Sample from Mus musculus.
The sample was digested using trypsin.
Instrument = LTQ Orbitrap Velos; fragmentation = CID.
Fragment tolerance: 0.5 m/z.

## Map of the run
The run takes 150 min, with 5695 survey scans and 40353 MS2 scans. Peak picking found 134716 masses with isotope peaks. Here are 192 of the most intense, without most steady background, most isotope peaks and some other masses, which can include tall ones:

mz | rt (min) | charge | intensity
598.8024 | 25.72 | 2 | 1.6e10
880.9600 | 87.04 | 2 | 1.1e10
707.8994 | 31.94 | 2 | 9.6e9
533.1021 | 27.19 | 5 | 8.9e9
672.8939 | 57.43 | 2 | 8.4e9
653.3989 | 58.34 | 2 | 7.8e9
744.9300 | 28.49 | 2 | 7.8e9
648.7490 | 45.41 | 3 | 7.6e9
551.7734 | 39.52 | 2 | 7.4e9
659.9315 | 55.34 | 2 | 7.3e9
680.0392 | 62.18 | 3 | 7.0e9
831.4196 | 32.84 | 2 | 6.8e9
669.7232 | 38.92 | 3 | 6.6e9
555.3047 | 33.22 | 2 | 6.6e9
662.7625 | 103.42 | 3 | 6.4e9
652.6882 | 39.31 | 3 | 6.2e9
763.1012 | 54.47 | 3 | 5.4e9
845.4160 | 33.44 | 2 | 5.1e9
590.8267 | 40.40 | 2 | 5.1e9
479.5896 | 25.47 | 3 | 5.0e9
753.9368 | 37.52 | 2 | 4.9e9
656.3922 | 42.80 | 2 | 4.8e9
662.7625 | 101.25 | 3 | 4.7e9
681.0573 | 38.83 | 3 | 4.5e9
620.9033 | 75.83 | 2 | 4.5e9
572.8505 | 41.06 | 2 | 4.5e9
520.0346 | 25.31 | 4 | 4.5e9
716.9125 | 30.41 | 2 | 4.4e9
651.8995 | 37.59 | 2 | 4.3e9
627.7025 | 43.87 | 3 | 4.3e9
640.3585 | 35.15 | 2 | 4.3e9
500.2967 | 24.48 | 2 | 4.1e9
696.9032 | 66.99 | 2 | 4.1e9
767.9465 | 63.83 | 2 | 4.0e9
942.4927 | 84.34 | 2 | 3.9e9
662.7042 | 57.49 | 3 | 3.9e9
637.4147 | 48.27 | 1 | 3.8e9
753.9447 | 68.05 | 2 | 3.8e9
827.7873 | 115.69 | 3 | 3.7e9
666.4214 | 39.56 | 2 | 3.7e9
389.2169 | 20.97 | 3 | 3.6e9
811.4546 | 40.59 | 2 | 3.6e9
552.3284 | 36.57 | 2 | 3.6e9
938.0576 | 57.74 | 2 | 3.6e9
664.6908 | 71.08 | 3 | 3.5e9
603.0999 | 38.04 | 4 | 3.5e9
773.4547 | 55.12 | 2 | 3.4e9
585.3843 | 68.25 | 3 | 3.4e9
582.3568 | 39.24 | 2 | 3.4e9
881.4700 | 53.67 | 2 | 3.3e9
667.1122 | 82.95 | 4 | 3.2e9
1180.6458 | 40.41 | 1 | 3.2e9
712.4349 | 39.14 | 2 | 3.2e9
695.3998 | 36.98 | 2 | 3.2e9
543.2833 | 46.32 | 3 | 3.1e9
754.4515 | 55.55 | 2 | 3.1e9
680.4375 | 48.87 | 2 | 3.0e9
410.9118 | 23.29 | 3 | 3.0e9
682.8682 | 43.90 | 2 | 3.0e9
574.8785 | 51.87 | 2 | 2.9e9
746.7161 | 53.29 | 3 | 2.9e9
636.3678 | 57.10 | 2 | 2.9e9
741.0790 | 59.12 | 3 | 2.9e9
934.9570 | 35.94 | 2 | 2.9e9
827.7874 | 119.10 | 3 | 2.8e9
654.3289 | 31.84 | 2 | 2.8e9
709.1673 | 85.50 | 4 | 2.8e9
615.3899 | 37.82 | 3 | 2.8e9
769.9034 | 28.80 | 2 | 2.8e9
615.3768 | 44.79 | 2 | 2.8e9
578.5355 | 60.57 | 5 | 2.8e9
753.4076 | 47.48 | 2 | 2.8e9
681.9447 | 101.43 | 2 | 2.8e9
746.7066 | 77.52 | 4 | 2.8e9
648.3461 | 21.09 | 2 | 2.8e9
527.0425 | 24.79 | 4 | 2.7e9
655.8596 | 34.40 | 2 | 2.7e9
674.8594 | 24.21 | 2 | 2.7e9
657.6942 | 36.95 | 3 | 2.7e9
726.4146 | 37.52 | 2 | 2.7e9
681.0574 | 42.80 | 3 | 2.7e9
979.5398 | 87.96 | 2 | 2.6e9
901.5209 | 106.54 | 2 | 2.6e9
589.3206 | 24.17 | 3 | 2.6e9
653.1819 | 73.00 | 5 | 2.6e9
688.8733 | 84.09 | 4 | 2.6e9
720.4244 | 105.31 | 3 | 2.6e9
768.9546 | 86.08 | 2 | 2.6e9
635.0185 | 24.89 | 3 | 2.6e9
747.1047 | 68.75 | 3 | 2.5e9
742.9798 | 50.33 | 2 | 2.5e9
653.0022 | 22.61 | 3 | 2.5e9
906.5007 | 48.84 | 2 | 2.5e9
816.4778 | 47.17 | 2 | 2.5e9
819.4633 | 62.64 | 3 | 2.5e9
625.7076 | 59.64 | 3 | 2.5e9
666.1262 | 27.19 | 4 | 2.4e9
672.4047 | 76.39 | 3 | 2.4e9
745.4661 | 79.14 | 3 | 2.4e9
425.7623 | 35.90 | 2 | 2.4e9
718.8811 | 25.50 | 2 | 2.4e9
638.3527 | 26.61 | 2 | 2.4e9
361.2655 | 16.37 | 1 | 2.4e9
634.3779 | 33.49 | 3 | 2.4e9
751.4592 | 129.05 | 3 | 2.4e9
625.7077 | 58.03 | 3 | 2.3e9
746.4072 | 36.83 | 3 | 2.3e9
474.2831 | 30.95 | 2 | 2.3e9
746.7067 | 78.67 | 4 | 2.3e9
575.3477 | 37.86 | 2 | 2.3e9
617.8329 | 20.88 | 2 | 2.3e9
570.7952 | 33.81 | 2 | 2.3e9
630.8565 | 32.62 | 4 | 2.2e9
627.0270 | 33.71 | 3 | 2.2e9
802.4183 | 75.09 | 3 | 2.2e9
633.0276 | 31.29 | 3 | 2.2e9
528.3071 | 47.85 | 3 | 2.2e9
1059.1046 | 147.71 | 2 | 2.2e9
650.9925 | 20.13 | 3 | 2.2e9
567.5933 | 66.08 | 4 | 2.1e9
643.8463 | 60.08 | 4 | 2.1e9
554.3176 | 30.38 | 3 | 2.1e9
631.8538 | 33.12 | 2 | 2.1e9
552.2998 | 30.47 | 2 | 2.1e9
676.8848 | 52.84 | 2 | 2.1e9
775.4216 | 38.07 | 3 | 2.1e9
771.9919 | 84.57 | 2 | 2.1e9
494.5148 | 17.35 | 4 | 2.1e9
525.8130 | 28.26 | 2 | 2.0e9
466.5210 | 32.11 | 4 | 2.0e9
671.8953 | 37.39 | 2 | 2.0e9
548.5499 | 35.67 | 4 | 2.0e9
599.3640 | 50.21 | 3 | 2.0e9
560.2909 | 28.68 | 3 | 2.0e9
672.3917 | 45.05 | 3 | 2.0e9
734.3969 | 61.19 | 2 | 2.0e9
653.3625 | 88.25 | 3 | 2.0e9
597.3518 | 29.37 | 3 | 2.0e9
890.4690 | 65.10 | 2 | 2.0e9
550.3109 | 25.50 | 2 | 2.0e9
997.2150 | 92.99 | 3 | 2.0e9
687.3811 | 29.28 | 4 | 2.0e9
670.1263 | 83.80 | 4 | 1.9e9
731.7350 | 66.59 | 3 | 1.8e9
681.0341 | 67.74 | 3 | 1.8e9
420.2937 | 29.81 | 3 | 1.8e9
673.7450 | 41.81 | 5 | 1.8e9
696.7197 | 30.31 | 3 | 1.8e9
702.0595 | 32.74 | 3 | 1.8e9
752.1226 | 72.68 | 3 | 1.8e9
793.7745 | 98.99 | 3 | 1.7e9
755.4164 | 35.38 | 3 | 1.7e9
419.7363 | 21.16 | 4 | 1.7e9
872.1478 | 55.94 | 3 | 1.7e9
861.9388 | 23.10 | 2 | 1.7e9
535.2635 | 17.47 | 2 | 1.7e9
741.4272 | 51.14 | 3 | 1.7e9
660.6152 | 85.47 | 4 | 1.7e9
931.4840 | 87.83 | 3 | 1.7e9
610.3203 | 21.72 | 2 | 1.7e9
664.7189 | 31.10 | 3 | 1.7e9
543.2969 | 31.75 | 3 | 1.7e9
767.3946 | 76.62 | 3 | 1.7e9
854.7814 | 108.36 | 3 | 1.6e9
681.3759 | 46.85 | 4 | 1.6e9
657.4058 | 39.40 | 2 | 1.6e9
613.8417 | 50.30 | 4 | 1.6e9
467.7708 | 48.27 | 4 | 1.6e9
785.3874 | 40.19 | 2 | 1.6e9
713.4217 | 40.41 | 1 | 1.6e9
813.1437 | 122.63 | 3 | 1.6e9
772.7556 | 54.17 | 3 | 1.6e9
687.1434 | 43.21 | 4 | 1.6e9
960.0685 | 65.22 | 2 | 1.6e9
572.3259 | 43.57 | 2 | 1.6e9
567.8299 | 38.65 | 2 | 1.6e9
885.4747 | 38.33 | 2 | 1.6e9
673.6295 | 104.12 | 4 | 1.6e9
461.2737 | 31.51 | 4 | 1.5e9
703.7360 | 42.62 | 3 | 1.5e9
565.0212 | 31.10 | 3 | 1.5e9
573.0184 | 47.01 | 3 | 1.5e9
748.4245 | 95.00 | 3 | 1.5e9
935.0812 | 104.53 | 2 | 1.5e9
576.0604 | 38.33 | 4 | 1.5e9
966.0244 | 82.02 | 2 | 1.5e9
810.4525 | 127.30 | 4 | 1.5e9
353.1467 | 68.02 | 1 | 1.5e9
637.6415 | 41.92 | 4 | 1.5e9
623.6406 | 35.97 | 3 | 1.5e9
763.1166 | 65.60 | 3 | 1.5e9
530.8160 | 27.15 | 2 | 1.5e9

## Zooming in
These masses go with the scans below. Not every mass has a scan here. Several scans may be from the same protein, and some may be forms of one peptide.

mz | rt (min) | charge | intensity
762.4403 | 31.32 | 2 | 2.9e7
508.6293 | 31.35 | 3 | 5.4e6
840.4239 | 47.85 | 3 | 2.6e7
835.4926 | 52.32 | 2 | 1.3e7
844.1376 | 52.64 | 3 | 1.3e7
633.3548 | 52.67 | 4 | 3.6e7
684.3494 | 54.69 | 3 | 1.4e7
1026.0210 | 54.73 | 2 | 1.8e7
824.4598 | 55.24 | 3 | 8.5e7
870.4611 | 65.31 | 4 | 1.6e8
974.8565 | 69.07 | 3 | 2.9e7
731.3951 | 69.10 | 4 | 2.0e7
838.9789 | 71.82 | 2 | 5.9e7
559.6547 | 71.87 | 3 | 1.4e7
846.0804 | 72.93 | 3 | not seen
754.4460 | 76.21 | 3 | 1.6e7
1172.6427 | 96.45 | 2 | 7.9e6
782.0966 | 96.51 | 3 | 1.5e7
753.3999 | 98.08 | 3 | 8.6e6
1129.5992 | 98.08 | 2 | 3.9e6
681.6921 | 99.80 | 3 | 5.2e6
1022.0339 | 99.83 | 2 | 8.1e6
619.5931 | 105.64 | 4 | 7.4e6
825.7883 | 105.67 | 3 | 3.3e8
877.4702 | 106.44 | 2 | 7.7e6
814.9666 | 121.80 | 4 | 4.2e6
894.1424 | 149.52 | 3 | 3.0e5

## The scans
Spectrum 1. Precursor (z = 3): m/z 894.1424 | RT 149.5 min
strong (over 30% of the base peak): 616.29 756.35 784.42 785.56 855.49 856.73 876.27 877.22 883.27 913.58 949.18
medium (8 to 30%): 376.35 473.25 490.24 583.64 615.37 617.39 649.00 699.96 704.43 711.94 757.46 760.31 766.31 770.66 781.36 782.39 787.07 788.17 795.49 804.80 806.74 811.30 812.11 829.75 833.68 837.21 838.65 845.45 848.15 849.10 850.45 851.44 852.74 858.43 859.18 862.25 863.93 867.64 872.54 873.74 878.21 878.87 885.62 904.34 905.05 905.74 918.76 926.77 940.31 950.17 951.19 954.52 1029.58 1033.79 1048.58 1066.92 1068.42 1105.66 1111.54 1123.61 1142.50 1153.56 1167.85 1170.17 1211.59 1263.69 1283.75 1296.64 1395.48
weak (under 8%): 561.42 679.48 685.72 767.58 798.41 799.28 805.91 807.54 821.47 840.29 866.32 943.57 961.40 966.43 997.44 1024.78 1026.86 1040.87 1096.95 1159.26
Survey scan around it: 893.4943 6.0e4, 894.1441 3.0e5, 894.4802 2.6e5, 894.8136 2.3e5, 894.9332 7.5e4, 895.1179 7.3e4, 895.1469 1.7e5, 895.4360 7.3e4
Top candidate: [+229.1629]-ALNVEPDGTGLTC[+125.0477]SLAPNILSQL
Posterior probability: 0.60
From: Peroxiredoxin-5, mitochondrial (Prdx5, P99029), if the peptide is right
Peak assignments: b(16)^2 at 949.18, y(7) at 784.42, b(14)^2 at 856.73, y(8) at 855.49, y(7)+i at 785.56, b(5) at 756.35, b(15)^2 at 913.58, b(20)^2 at 1167.85, b(5)+i at 757.46, b(11)^2 at 649.00, b(11) at 1296.64, y(11) at 1283.75

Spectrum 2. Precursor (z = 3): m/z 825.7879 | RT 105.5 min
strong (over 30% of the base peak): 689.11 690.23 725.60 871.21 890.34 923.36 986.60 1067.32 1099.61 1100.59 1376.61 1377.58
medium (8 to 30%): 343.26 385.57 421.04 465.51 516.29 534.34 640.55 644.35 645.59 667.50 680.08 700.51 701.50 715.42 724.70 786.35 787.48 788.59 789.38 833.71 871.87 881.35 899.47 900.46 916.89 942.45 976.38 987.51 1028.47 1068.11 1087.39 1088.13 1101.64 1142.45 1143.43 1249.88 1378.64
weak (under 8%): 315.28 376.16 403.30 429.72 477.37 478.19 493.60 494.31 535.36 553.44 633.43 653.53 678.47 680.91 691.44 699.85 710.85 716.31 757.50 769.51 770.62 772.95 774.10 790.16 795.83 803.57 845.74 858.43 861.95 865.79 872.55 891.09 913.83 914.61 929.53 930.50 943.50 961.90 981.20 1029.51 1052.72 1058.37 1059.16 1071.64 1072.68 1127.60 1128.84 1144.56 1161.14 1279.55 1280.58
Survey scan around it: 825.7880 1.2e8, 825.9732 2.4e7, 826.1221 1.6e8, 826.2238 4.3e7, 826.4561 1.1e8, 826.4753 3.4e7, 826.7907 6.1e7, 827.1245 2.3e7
Top candidate: [+229.1629]-IPIFSAAGLPHNEIAAQIC[+125.0477]R
Posterior probability: 0.99
From: V-type proton ATPase subunit B, brain isoform (Atp6v1b2, P62814) (or a close relative)
Peak assignments: y(11)^2 at 689.11, b(9) at 1099.61, y(19)^2 at 1067.32, b(9)+i at 1100.59, y(11) at 1376.61, b(8) at 986.60, b(8)+i at 987.51, y(9) at 1142.45, b(13)^2 at 789.38, y(9)+i at 1143.43, y(7) at 899.47, y(6) at 786.35, b(1) at 343.26, b(12)^2 at 724.70, b(4) at 700.51, y(10)^2 at 640.55, b(11)^2 at 667.50, y(7)-18 or b(15)^2 at 881.35, y(5) or b(12)-18^2 at 715.42, y(8) at 1028.47, b(16)^2 at 916.89, y(7)+i at 900.46, y(4) at 644.35, y(3) at 516.29, a(9) at 1071.64, y(8)+i at 1029.51, b(3) at 553.44, y(13)^2 at 774.10, y(10) at 1279.55, b(7) at 929.53, y(17)^2 at 961.90, b(6) at 858.43, y(10)+i at 1280.58, a(1) at 315.28

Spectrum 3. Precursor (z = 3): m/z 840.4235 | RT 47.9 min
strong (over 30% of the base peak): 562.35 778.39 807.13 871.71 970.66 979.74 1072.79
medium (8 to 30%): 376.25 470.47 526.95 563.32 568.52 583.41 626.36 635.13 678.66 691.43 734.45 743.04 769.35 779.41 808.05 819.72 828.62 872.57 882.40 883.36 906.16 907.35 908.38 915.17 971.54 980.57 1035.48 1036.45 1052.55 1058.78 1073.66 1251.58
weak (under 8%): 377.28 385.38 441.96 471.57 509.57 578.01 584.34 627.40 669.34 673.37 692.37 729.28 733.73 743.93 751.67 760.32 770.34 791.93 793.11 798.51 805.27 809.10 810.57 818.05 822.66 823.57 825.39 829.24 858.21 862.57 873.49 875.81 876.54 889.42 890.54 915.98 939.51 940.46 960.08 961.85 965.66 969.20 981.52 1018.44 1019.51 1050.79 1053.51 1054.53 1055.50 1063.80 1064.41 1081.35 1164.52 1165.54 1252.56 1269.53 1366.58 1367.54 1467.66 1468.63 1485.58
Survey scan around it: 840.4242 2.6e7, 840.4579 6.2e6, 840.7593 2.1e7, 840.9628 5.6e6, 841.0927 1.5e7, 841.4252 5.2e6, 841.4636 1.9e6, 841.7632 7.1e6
Top candidate: [+229.1629]-ESHWIGLTDSEQESEWK[+229.1629]
Posterior probability: 0.99
From: Collectin-12 (Colec12, Q8K4Q8)
Peak assignments: b(15)^2 at 979.74, b(13)^2 at 871.71, b(16)^2 at 1072.79, y(2) at 562.35, b(12)^2 at 807.13, y(4) at 778.39, b(15)-18^2 at 970.66, b(9)^2 at 635.13, y(5) at 907.35, b(11)^2 at 743.04, y(1) at 376.25, b(6)^2 at 470.47, b(14)^2 at 915.17, b(5) at 882.40, y(2)+i at 563.32, y(4)+i at 779.41, y(3) at 691.43, y(6) at 1035.48, y(10)^2 at 734.45, y(8)^2 at 626.36, y(5)+i at 908.38, b(5)+i at 883.36, b(10)^2 at 678.66, b(7)^2 at 526.95, b(8)-18^2 at 568.52, y(12)^2 at 819.72, y(8) at 1251.58, b(7) at 1052.55, b(4) at 769.35, y(6)+i at 1036.45, y(8)+i at 1252.56, y(9) at 1366.58, b(7)+i at 1053.51, y(3)+i at 692.37, y(10) at 1467.66, y(7) at 1164.52, b(6) at 939.51, y(10)+i at 1468.63, y(1)+i at 377.28, b(4)+i at 770.34, y(9)+i at 1367.54, y(5)-18 at 889.42, y(6)-17 at 1018.44, y(3)-18 at 673.37, y(7)+i at 1165.54, y(6)-17+i at 1019.51

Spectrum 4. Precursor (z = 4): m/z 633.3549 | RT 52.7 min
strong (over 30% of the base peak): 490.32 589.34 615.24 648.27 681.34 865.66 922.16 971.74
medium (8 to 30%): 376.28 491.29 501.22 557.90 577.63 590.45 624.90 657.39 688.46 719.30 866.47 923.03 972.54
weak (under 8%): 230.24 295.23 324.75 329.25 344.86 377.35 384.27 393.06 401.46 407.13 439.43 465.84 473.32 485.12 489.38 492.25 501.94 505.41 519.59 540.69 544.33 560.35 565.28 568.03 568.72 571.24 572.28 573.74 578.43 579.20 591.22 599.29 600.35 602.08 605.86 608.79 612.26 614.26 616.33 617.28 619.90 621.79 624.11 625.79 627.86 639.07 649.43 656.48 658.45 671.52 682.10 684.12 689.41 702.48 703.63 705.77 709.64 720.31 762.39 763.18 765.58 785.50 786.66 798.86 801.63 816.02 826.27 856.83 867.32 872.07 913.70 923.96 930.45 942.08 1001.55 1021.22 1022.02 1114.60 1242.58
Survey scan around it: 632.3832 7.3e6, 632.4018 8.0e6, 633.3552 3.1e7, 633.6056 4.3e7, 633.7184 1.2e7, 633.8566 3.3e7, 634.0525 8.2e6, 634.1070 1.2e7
Top candidate: [+229.1629]-RFDAERPVDC[+125.0477]SVIVVNK[+229.1629]
Posterior probability: 0.99
From: Nuclear receptor coactivator 5 (Ncoa5, Q91W39)
Peak assignments: b(3) or b(14)^3 at 648.27, b(13)^3 at 615.24, b(13)^2 at 922.16, y(2) at 490.32, b(15)^3 at 681.34, b(14)^2 at 971.74, b(12)^2 at 865.66, y(3) at 589.34, b(12)^3 at 577.63, b(4) or b(16)^3 at 719.30, y(1) at 376.28, y(4) at 688.46, y(2)+i at 491.29, y(3)+i at 590.45, y(4)+i at 689.41, y(2)-17 at 473.32, b(15)^2 at 1021.22, y(3)^2 at 295.23, y(5) at 801.63, y(4)^2 at 344.86, y(1)+i at 377.35, b(3)^2 at 324.75

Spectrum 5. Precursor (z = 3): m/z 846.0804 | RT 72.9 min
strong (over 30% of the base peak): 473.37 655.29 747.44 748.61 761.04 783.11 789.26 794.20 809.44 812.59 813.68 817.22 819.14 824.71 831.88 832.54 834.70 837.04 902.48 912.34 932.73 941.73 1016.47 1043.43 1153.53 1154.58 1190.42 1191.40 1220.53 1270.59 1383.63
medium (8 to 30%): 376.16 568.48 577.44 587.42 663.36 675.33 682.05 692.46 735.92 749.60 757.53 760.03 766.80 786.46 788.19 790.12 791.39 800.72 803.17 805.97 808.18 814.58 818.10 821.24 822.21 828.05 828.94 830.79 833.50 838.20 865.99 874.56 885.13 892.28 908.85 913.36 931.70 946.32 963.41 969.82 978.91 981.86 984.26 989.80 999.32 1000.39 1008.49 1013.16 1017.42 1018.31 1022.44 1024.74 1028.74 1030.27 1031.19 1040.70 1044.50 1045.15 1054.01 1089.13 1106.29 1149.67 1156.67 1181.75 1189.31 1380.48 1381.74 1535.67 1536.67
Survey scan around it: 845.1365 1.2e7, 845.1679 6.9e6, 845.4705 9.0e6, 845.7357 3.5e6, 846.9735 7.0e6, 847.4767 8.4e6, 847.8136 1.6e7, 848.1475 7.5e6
Top candidate: [+229.1629]-YFDQEMLNIHNLNYYSSR
Posterior probability: 0.99
From: Dolichyl pyrophosphate Glc1Man9GlcNAc2 alpha-1,3-glucosyltransferase (Alg8, Q6P8H8)
Peak assignments: y(9) at 1153.53, y(8) at 1016.47, y(7) at 902.48, b(6) at 1043.43, b(5) at 912.34, b(10)^2 at 761.04, b(9) at 1383.63, y(6) at 789.26, y(15)^2 at 941.73, b(8) at 1270.59, y(12)^2 at 747.44, y(9)+i at 1154.58, b(3) at 655.29, y(9)^2 at 577.44, b(12)^2 at 874.56, b(17)^2 at 1181.75, y(5) at 675.33, b(14)^2 at 1013.16, b(9)^2 at 692.46, y(8)+i at 1017.42, b(13)^2 at 931.70, b(6)+i at 1044.50, b(5)+i at 913.36, y(6)+i at 790.12

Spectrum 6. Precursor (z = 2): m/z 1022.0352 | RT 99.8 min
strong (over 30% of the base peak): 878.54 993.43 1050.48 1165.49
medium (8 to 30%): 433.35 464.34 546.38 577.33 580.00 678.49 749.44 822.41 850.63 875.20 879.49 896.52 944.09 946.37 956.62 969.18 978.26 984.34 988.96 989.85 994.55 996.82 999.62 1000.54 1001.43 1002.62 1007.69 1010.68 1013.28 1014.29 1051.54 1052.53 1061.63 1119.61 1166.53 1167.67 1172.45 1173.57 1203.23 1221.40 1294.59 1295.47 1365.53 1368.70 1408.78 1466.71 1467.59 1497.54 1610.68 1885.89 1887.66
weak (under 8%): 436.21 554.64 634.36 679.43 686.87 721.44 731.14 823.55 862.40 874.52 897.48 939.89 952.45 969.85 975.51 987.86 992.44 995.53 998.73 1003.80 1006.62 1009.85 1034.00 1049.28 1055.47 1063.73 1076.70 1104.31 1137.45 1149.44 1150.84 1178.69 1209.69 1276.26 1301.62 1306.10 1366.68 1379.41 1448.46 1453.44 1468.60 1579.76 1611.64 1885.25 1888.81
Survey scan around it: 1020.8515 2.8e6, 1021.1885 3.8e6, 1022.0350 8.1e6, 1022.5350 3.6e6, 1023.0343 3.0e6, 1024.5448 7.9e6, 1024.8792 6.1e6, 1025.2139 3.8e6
Top candidate: [+229.1629]-SFLTAEDC[+125.0477]FELGK[+229.1629]
Posterior probability: 0.99
From: Prolyl 4-hydroxylase subunit alpha-1 (P4ha1, Q60715)
Peak assignments: b(7) at 993.43, y(6) at 1050.48, y(7) at 1165.49, b(6) at 878.54, y(6)+i at 1051.54, y(8) at 1294.59, prec-18^2 at 1013.28, y(10) at 1466.71, b(3) at 577.33, b(4) at 678.49, b(10) at 1497.54, y(9) at 1365.53, b(7)+i at 994.55, b(2) at 464.34, b(5) at 749.44, y(5) at 822.41, y(3) at 546.38, y(8)+i at 1295.47, y(7)+i at 1166.53, b(11) at 1610.68, b(6)+i at 879.49, b(9) at 1368.70, y(10)+i at 1467.59, y(2) at 433.35, b(8) at 1221.40, b(7)-18 at 975.51, b(4)+i at 679.43, y(11) at 1579.76, a(2) at 436.21, b(11)+i at 1611.64, a(5) at 721.44, y(9)+i at 1366.68, y(5)+i at 823.55

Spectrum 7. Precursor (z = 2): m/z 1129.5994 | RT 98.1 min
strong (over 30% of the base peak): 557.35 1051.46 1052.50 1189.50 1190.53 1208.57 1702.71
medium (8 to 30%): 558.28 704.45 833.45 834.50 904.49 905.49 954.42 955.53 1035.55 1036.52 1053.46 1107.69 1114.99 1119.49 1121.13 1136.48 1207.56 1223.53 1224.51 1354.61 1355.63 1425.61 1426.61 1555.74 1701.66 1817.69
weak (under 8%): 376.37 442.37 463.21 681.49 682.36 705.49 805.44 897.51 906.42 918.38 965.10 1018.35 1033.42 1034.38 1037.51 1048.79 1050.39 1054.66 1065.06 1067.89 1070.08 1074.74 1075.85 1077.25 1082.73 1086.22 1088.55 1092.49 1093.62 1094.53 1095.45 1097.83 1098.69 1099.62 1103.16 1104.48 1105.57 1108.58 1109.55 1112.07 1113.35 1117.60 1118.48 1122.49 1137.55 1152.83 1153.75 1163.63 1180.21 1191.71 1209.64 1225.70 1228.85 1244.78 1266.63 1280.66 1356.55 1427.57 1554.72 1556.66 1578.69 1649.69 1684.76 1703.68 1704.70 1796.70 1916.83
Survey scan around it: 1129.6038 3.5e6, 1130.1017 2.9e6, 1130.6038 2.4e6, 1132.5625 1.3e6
Top candidate: [+229.1629]-LVDFEAMTAPGSEAFSK[+229.1629]
Posterior probability: 0.99
From: Tetratricopeptide repeat domain 13 (Ttc13, A0A1L1SSC7)
Peak assignments: y(8) at 1051.46, y(8)+i at 1052.50, b(9)-18 at 1189.50, b(3) at 557.35, b(7) at 1035.55, b(6) at 904.49, y(10) at 1223.53, b(5) at 833.45, b(9) at 1207.56, b(5)+i at 834.50, y(12) at 1425.61, y(7) at 954.42, b(3)+i at 558.28, y(11) at 1354.61, y(14) at 1701.66, b(8)-17 at 1119.49, b(8) at 1136.48, b(4) at 704.45, y(9)-17 at 1105.57, b(8)-18 at 1118.48, y(4) at 681.49, b(8)+i at 1137.55, y(6) at 897.51, b(2) at 442.37, y(2) at 463.21, y(13) at 1554.72, a(5) at 805.44, y(9) at 1122.49, y(9)-18 at 1104.48, y(8)-18 at 1033.42, b(4)+i at 705.49, y(14)-17 at 1684.76

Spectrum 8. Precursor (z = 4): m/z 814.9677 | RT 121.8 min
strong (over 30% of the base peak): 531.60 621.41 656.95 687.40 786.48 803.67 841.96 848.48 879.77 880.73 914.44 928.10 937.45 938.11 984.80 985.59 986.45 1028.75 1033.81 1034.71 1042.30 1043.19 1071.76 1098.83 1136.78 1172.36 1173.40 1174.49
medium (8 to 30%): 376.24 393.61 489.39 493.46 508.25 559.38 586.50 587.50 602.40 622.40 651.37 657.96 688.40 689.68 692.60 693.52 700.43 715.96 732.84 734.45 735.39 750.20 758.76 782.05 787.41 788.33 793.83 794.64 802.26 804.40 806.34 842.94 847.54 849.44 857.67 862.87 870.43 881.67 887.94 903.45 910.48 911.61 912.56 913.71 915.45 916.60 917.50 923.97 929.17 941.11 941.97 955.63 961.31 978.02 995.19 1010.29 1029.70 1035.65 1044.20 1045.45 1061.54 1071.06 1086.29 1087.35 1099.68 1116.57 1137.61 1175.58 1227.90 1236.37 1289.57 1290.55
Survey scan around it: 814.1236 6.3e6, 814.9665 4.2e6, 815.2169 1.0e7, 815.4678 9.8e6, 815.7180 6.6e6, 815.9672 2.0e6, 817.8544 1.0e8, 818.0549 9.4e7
Top candidate: [+229.1629]-ISEQVQFLDIK[+229.1629]NPLGMHNLLAYVR
Posterior probability: 0.99
From: Antiviral innate immune response effector IFIT1 (Ifit1, Q64282)
Peak assignments: y(16)^2 at 1042.30, b(18)^3 at 841.96, b(19)^3 at 879.77, b(16)^2 at 1136.78, y(18)^2 at 1172.36, b(4) at 687.40, y(15)^3 at 656.95, y(7) at 848.48, y(17)^2 at 1098.83, b(6) at 914.44, b(5) at 786.48, y(14)^2 at 928.10, y(15)^2 at 984.80, y(5) at 621.41, y(8) at 985.59, b(5)+i at 787.41, y(6) at 734.45, y(12)^2 at 692.60, y(8)^2 at 493.46, y(7)+i at 849.44, y(19)^2 at 1236.37, b(6)+i at 915.45, y(4) at 508.25, b(7) at 1061.54, b(4)+i at 688.40, b(15)^2 at 1071.06, y(6)+i at 735.39, b(3) at 559.38, y(5)+i at 622.40, y(9) at 1116.57

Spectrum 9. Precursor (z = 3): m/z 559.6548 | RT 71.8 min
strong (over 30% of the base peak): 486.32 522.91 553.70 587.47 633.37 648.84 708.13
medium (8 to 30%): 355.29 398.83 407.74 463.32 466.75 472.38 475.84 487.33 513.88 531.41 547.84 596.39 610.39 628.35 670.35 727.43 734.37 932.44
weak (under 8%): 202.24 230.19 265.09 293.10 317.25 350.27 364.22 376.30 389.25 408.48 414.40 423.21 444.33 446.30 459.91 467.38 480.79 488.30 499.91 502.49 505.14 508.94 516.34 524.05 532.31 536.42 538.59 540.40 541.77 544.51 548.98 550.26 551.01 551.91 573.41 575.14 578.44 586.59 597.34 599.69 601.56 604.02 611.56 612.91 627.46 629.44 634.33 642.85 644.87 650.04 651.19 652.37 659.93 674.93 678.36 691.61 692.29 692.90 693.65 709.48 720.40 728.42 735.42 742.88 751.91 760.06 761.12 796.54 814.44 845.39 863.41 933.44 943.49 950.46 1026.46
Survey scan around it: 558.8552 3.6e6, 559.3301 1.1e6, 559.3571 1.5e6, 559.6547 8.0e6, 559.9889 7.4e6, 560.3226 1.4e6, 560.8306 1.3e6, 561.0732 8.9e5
Top candidate: [+229.1629]-TLPSVSETFPTLR
Posterior probability: 0.99
From: Tetratricopeptide repeat domain 13 (Ttc13, A0A1L1SSC7)
Peak assignments: b(9)-18^2 at 587.47, y(4) at 486.32, b(8)^2 at 522.91, y(5) at 633.37, prec-18^3 at 553.70, b(8)-18^2 at 513.88, y(6) at 734.37, b(5) at 727.43, b(9)^2 at 596.39, b(7)-18^2 at 463.32, y(8)-18^2 at 466.75, y(4)+i at 487.33, b(7)^2 at 472.38, y(8)^2 at 475.84, b(6)^2 at 407.74, y(8)-18 at 932.44, b(4)-18 at 610.39, b(4) at 628.35, b(6)-18^2 at 398.83, b(2) at 444.33, y(6)+i at 735.42, b(7) at 943.49, y(5)+i at 634.33, b(6) at 814.44, y(7) at 863.41, y(8) at 950.46, b(5)+i at 728.42, b(4)-18+i at 611.56, b(5)-18 at 709.48, b(4)+i at 629.44, y(3) at 389.25, y(8)-18+i at 933.44

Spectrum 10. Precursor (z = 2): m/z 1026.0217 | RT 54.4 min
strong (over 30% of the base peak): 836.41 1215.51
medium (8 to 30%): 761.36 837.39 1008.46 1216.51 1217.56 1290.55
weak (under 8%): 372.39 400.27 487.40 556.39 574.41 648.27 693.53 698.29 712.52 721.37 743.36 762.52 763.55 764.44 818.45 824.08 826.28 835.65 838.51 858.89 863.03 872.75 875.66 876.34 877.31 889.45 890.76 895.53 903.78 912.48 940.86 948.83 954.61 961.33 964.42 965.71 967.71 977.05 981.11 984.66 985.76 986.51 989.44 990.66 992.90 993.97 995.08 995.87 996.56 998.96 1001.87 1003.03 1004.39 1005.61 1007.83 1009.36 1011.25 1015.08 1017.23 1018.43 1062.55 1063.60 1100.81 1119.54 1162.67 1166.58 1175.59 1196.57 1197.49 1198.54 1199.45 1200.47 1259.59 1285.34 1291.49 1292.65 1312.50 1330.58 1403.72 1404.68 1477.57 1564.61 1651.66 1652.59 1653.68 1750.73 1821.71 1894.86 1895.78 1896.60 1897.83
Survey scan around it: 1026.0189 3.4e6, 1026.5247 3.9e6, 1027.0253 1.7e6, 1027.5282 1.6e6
Top candidate: [+229.1629]-AVSSFDPEIDLSNQSGR
Posterior probability: 0.99
From: Receptor-type tyrosine-protein phosphatase mu (Ptprm, P28828)
Peak assignments: y(11) at 1215.51, b(6) at 836.41, y(11)+i at 1216.51, y(7) at 761.36, b(6)+i at 837.39, b(10) at 1290.55, y(15) at 1651.66, y(9) at 989.44, y(7)+i at 762.52, y(12) at 1330.58, y(8) at 876.34, y(11)-17 at 1198.54, b(5) at 721.37, b(10)+i at 1291.49, b(8) at 1062.55, y(15)^2 at 826.28, b(9) at 1175.59, y(11)-18 at 1197.49, b(6)-18 at 818.45, b(3) at 487.40, y(14) at 1564.61, b(2) at 400.27, b(4) at 574.41, y(15)+i at 1652.59, y(11)-17+i at 1199.45, b(8)+i at 1063.60, y(8)+i at 877.31

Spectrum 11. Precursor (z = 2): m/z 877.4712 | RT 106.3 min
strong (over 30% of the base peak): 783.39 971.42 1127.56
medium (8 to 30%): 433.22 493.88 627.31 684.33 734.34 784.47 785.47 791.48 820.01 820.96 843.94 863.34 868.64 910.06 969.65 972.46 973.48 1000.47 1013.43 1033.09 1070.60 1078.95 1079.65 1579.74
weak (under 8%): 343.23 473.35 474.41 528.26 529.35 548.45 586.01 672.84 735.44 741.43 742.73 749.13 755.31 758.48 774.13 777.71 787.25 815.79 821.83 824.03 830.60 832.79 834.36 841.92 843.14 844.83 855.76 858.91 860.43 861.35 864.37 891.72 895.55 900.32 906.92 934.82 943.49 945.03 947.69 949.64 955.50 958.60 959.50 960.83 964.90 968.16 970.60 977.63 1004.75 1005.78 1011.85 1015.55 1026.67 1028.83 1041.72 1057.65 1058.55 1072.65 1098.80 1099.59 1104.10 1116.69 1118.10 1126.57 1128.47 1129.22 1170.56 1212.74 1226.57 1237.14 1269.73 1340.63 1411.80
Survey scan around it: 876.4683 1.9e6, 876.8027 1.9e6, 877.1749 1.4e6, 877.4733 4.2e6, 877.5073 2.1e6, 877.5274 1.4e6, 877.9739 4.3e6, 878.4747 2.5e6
Top candidate: no peptide assigned

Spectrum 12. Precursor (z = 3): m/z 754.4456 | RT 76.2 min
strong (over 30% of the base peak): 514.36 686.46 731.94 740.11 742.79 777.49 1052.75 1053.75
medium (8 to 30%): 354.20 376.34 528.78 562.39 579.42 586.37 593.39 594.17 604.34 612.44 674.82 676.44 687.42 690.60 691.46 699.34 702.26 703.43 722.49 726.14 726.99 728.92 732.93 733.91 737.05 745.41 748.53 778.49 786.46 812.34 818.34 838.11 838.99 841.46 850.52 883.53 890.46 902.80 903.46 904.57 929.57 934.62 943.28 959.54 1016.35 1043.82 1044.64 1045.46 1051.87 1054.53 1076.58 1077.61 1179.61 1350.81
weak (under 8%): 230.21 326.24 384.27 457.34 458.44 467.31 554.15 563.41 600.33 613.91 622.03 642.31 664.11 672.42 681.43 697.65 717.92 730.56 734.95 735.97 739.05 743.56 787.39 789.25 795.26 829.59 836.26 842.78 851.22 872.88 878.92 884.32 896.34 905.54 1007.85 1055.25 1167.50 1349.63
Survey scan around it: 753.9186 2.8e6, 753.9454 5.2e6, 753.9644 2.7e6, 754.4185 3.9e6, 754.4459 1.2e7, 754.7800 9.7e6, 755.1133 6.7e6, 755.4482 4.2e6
Top candidate: [+229.1629]-NIEK[+229.1629]LEGELSQWK[+229.1629]
Posterior probability: 0.99
From: Coiled-coil domain-containing protein 102A (Ccdc102a, Q3TMW1)
Peak assignments: b(8)^2 at 686.46, b(9)^2 at 742.79, y(4) at 777.49, b(10)^2 at 786.46, b(6)^2 at 593.39, y(7) at 1076.58, y(2) at 562.39, y(1) at 376.34, y(12)^2 at 959.54, b(11)^2 at 850.52, y(4)+i at 778.49, y(5) at 890.46, b(3) at 586.37, y(7)+i at 1077.61, b(5)^2 at 528.78, prec-18^3 at 748.53, b(12)-18^2 at 934.62, b(2) at 457.34, y(3)-18 at 672.42, y(2)+i at 563.41, b(7)^2 at 622.03, y(10)-18^2 at 829.59

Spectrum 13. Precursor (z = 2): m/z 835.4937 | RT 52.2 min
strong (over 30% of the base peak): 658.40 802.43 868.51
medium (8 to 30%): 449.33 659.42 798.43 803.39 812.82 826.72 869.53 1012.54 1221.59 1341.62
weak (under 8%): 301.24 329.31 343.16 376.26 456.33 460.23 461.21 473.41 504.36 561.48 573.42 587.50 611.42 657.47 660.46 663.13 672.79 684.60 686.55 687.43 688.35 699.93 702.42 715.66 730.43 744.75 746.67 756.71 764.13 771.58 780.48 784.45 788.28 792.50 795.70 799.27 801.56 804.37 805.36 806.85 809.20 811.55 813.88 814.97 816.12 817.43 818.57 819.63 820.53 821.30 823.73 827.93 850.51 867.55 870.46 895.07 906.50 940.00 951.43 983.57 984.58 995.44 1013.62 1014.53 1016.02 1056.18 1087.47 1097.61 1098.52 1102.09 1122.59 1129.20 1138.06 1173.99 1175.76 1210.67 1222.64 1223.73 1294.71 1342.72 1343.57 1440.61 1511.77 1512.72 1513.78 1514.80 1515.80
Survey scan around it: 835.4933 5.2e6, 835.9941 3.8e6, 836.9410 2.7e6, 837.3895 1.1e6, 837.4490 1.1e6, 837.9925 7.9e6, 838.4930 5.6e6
Top candidate: [+229.1629]-VMLNDPLPGQK[+229.1629]
Posterior probability: 0.99
From: Tetratricopeptide repeat domain 13 (Ttc13, A0A1L1SSC7)
Peak assignments: b(5) at 802.43, y(6) at 868.51, y(4) at 658.40, b(7) at 1012.54, b(5)+i at 803.39, y(6)+i at 869.53, prec-18^2 at 826.72, y(10) at 1341.62, y(8) at 1097.61, b(3) at 573.42, b(4) at 687.43, b(2) at 460.23, b(1) at 329.31, y(9) at 1210.67, a(7) at 984.58, b(10) at 1294.71, y(1) at 376.26, y(7) at 983.57, b(7)+i at 1013.62, b(4)+i at 688.35, y(10)+i at 1342.72, a(1) at 301.24, y(3) at 561.48, y(2) at 504.36, b(7)-17 at 995.44, y(6)-18 at 850.51, y(5) at 771.58, y(8)+i at 1098.52, b(2)+i at 461.21

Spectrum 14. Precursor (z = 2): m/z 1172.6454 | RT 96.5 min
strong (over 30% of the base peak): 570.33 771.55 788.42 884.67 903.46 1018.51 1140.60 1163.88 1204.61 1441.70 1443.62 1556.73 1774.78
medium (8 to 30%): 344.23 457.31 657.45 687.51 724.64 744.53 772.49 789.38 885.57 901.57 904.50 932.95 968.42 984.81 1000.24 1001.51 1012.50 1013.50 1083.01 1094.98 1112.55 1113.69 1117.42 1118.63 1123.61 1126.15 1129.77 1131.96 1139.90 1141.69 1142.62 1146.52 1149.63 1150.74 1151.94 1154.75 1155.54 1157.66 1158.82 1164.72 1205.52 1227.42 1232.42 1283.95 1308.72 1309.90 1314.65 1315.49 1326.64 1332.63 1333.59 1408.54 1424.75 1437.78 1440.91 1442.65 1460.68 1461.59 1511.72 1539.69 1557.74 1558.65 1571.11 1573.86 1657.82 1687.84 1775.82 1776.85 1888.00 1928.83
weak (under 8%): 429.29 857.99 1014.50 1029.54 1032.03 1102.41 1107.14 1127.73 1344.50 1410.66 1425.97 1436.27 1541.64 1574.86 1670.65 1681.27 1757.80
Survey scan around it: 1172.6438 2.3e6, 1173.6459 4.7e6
Top candidate: [+229.1629]-NLISNLQQSVDDTSLAIQR
Posterior probability: 0.99
From: Collectin-12 (Colec12, Q8K4Q8)
Peak assignments: y(7) at 788.42, y(8) at 903.46, b(12) at 1556.73, y(16) at 1774.78, b(11) at 1441.70, y(11) at 1204.61, b(3) at 570.33, prec-18^2 at 1163.88, b(8) at 1140.60, b(6) at 884.67, b(5) at 771.55, y(9) at 1018.51, b(7) at 1012.50, b(8)+i at 1141.69, b(2) at 457.31, y(8)+i at 904.50, y(17) at 1888.00, y(13) at 1460.68, y(15) at 1687.84, b(12)+i at 1557.74, y(7)+i at 789.38, b(10)-18 at 1308.72, y(16)+i at 1775.82, b(6)+i at 885.57, y(14) at 1573.86, b(10) at 1326.64, y(18)^2 or y(9)-17 at 1001.51, b(4) at 657.45, y(12) at 1332.63, y(10) at 1117.42, b(16) at 1928.83, b(11)-17 at 1424.75, y(11)+i at 1205.52, b(10)-18+i at 1309.90, b(8)-17 at 1123.61, b(12)-17 at 1539.69, b(5)+i at 772.49, b(7)+i at 1013.50, b(1) at 344.23, b(13) at 1657.82, a(8) at 1112.55, y(12)+i at 1333.59, y(12)-18 at 1314.65, y(6) at 687.51, y(13)+i at 1461.59, y(16)-17 at 1757.80, y(15)-17 at 1670.65, y(14)+i at 1574.86, a(2) at 429.29

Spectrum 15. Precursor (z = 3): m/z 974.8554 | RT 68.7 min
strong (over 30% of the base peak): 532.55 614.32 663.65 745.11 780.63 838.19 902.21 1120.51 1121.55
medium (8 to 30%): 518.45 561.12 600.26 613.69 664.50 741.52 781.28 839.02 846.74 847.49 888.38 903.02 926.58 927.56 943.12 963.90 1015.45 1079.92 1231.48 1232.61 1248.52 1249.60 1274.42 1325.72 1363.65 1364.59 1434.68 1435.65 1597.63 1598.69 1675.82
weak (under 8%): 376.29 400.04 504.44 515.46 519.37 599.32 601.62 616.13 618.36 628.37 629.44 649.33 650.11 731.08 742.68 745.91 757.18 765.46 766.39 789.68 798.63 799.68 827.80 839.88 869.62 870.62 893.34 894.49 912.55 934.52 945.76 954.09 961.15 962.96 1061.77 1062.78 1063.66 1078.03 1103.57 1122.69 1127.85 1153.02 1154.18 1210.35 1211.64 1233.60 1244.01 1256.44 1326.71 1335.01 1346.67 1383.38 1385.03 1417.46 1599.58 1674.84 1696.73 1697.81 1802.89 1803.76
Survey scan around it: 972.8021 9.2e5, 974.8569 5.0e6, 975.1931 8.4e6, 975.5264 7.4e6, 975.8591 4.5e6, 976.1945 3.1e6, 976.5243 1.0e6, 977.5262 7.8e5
Top candidate: [+229.1629]-TIAILGAGHYVYADQPEEFNQK[+229.1629]
Posterior probability: 0.99
From: 1-acylglycerol-3-phosphate O-acyltransferase ABHD5 (Abhd5, Q9DBL9)
Peak assignments: b(15)^2 at 902.21, b(14)^2 at 838.19, y(7) at 1120.51, b(11)^2 at 663.65, y(7)+i at 1121.55, b(12)^2 at 745.11, b(9)^2 at 532.55, b(10)^2 at 614.32, b(13)^2 at 780.63, b(18)^2 at 1079.92, y(9) at 1363.65, y(8) at 1248.52, y(10) at 1434.68, y(8)+i at 1249.60, y(10)+i at 1435.65, b(21)^2 at 1274.42, b(8) at 926.58, y(3)-18 or a(4) at 600.26, b(5) at 741.52, b(17)^2 at 1015.45, y(11) at 1597.63, b(11) at 1325.72, y(7)^2 at 561.12, y(4) at 765.46, b(20)^2 at 1210.35, b(4) at 628.37, b(19)^2 at 1153.02, b(7) at 869.62, b(14) at 1674.84, y(5) at 894.49, y(3) at 618.36, b(15) at 1802.89, y(1) at 376.29, b(3) at 515.46, b(11)+i at 1326.71, y(7)-17 at 1103.57, b(6) at 798.63, y(9)-17 at 1346.67, b(15)+i at 1803.76, y(2) at 504.44, b(5)+i at 742.68, y(12) at 1696.73

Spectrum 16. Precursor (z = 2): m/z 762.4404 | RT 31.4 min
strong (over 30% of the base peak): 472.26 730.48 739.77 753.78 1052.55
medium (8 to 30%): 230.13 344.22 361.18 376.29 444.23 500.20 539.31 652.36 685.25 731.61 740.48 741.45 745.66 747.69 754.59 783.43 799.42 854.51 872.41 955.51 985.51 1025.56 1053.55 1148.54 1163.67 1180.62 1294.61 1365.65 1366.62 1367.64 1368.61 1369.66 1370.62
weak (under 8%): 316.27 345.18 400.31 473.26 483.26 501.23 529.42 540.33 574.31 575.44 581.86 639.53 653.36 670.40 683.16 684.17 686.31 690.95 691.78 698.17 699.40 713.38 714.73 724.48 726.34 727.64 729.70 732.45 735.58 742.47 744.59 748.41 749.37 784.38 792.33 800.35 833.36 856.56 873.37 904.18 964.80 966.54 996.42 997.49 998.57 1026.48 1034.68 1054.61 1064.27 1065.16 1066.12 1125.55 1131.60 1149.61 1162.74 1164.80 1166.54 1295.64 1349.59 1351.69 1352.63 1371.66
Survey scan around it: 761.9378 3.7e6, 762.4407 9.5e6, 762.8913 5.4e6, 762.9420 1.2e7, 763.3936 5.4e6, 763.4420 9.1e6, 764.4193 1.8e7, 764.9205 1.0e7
Top candidate: [+229.1629]-NQPTAMLYK[+229.1629]
Posterior probability: 0.99
From: Tetratricopeptide repeat domain 13 (Ttc13, A0A1L1SSC7)
Peak assignments: y(7) at 1052.55, prec-18^2 at 753.78, b(2) at 472.26, y(2) at 539.31, y(3) at 652.36, b(1) at 344.22, b(8) at 1148.54, b(7) at 985.51, y(1) at 376.29, b(6) at 872.41, a(2) at 444.23, y(7)+i at 1053.55, y(5) at 854.51, y(4) at 783.43, y(8) at 1180.62, y(6) at 955.51, y(8)-17 at 1163.67, b(4) at 670.40, a(5) at 713.38, b(2)+i at 473.26, a(1) at 316.27, y(4)+i at 784.38, b(6)+i at 873.37, b(8)+i at 1149.61, b(8)-17 at 1131.60, y(2)+i at 540.33, y(8)-17+i at 1164.80

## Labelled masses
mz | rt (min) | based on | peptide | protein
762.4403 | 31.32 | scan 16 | [+229.1629]-NQPTAMLYK[+229.1629] | Ttc13
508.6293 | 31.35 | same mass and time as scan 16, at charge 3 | [+229.1629]-NQPTAMLYK[+229.1629] | Ttc13
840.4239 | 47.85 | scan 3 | [+229.1629]-ESHWIGLTDSEQESEWK[+229.1629] | Colec12
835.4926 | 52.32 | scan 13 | [+229.1629]-VMLNDPLPGQK[+229.1629] | Ttc13
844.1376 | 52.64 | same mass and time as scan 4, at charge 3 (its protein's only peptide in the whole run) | [+229.1629]-RFDAERPVDC[+125.0477]SVIVVNK[+229.1629] | Ncoa5 (rests on one peptide)
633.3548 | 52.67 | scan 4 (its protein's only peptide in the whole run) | [+229.1629]-RFDAERPVDC[+125.0477]SVIVVNK[+229.1629] | Ncoa5 (rests on one peptide)
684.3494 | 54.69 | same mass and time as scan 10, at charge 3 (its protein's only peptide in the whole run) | [+229.1629]-AVSSFDPEIDLSNQSGR | Ptprm (rests on one peptide)
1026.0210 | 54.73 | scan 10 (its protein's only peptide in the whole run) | [+229.1629]-AVSSFDPEIDLSNQSGR | Ptprm (rests on one peptide)
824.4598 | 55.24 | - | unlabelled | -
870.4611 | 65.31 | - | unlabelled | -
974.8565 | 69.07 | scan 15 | [+229.1629]-TIAILGAGHYVYADQPEEFNQK[+229.1629] | Abhd5
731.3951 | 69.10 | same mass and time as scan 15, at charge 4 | [+229.1629]-TIAILGAGHYVYADQPEEFNQK[+229.1629] | Abhd5
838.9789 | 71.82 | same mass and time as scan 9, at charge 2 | [+229.1629]-TLPSVSETFPTLR | Ttc13
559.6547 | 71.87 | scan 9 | [+229.1629]-TLPSVSETFPTLR | Ttc13
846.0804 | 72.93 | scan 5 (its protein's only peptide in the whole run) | [+229.1629]-YFDQEMLNIHNLNYYSSR | Alg8 (rests on one peptide)
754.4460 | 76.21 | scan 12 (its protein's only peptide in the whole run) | [+229.1629]-NIEK[+229.1629]LEGELSQWK[+229.1629] | Ccdc102a (rests on one peptide)
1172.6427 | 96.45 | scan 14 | [+229.1629]-NLISNLQQSVDDTSLAIQR | Colec12
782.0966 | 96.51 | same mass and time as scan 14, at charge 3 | [+229.1629]-NLISNLQQSVDDTSLAIQR | Colec12
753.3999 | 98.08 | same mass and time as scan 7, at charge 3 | [+229.1629]-LVDFEAMTAPGSEAFSK[+229.1629] | Ttc13
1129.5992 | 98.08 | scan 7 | [+229.1629]-LVDFEAMTAPGSEAFSK[+229.1629] | Ttc13
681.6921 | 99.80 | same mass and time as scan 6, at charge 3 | [+229.1629]-SFLTAEDC[+125.0477]FELGK[+229.1629] | P4ha1
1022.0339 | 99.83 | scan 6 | [+229.1629]-SFLTAEDC[+125.0477]FELGK[+229.1629] | P4ha1
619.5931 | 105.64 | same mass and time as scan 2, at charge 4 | [+229.1629]-IPIFSAAGLPHNEIAAQIC[+125.0477]R | Atp6v1b2 (or a close relative)
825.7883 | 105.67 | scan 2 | [+229.1629]-IPIFSAAGLPHNEIAAQIC[+125.0477]R | Atp6v1b2 (or a close relative)
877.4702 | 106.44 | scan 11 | unlabelled | -
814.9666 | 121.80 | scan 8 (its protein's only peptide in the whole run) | [+229.1629]-ISEQVQFLDIK[+229.1629]NPLGMHNLLAYVR | Ifit1 (rests on one peptide)
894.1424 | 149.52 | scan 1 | [+229.1629]-ALNVEPDGTGLTC[+125.0477]SLAPNILSQL (uncertain) | Prdx5, if the peptide is right

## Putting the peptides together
- Scans 3 and 14: 2 peptides of Collectin-12 (Colec12, Q8K4Q8). These scans cover residues 218-236 and 662-678 of its 742 residues.
- Scans 7, 9, 13 and 16: 4 peptides of Tetratricopeptide repeat domain 13 (Ttc13, A0A1L1SSC7). These scans cover residues 266-274, 396-406, 781-797 and 814-826 of its 844 residues.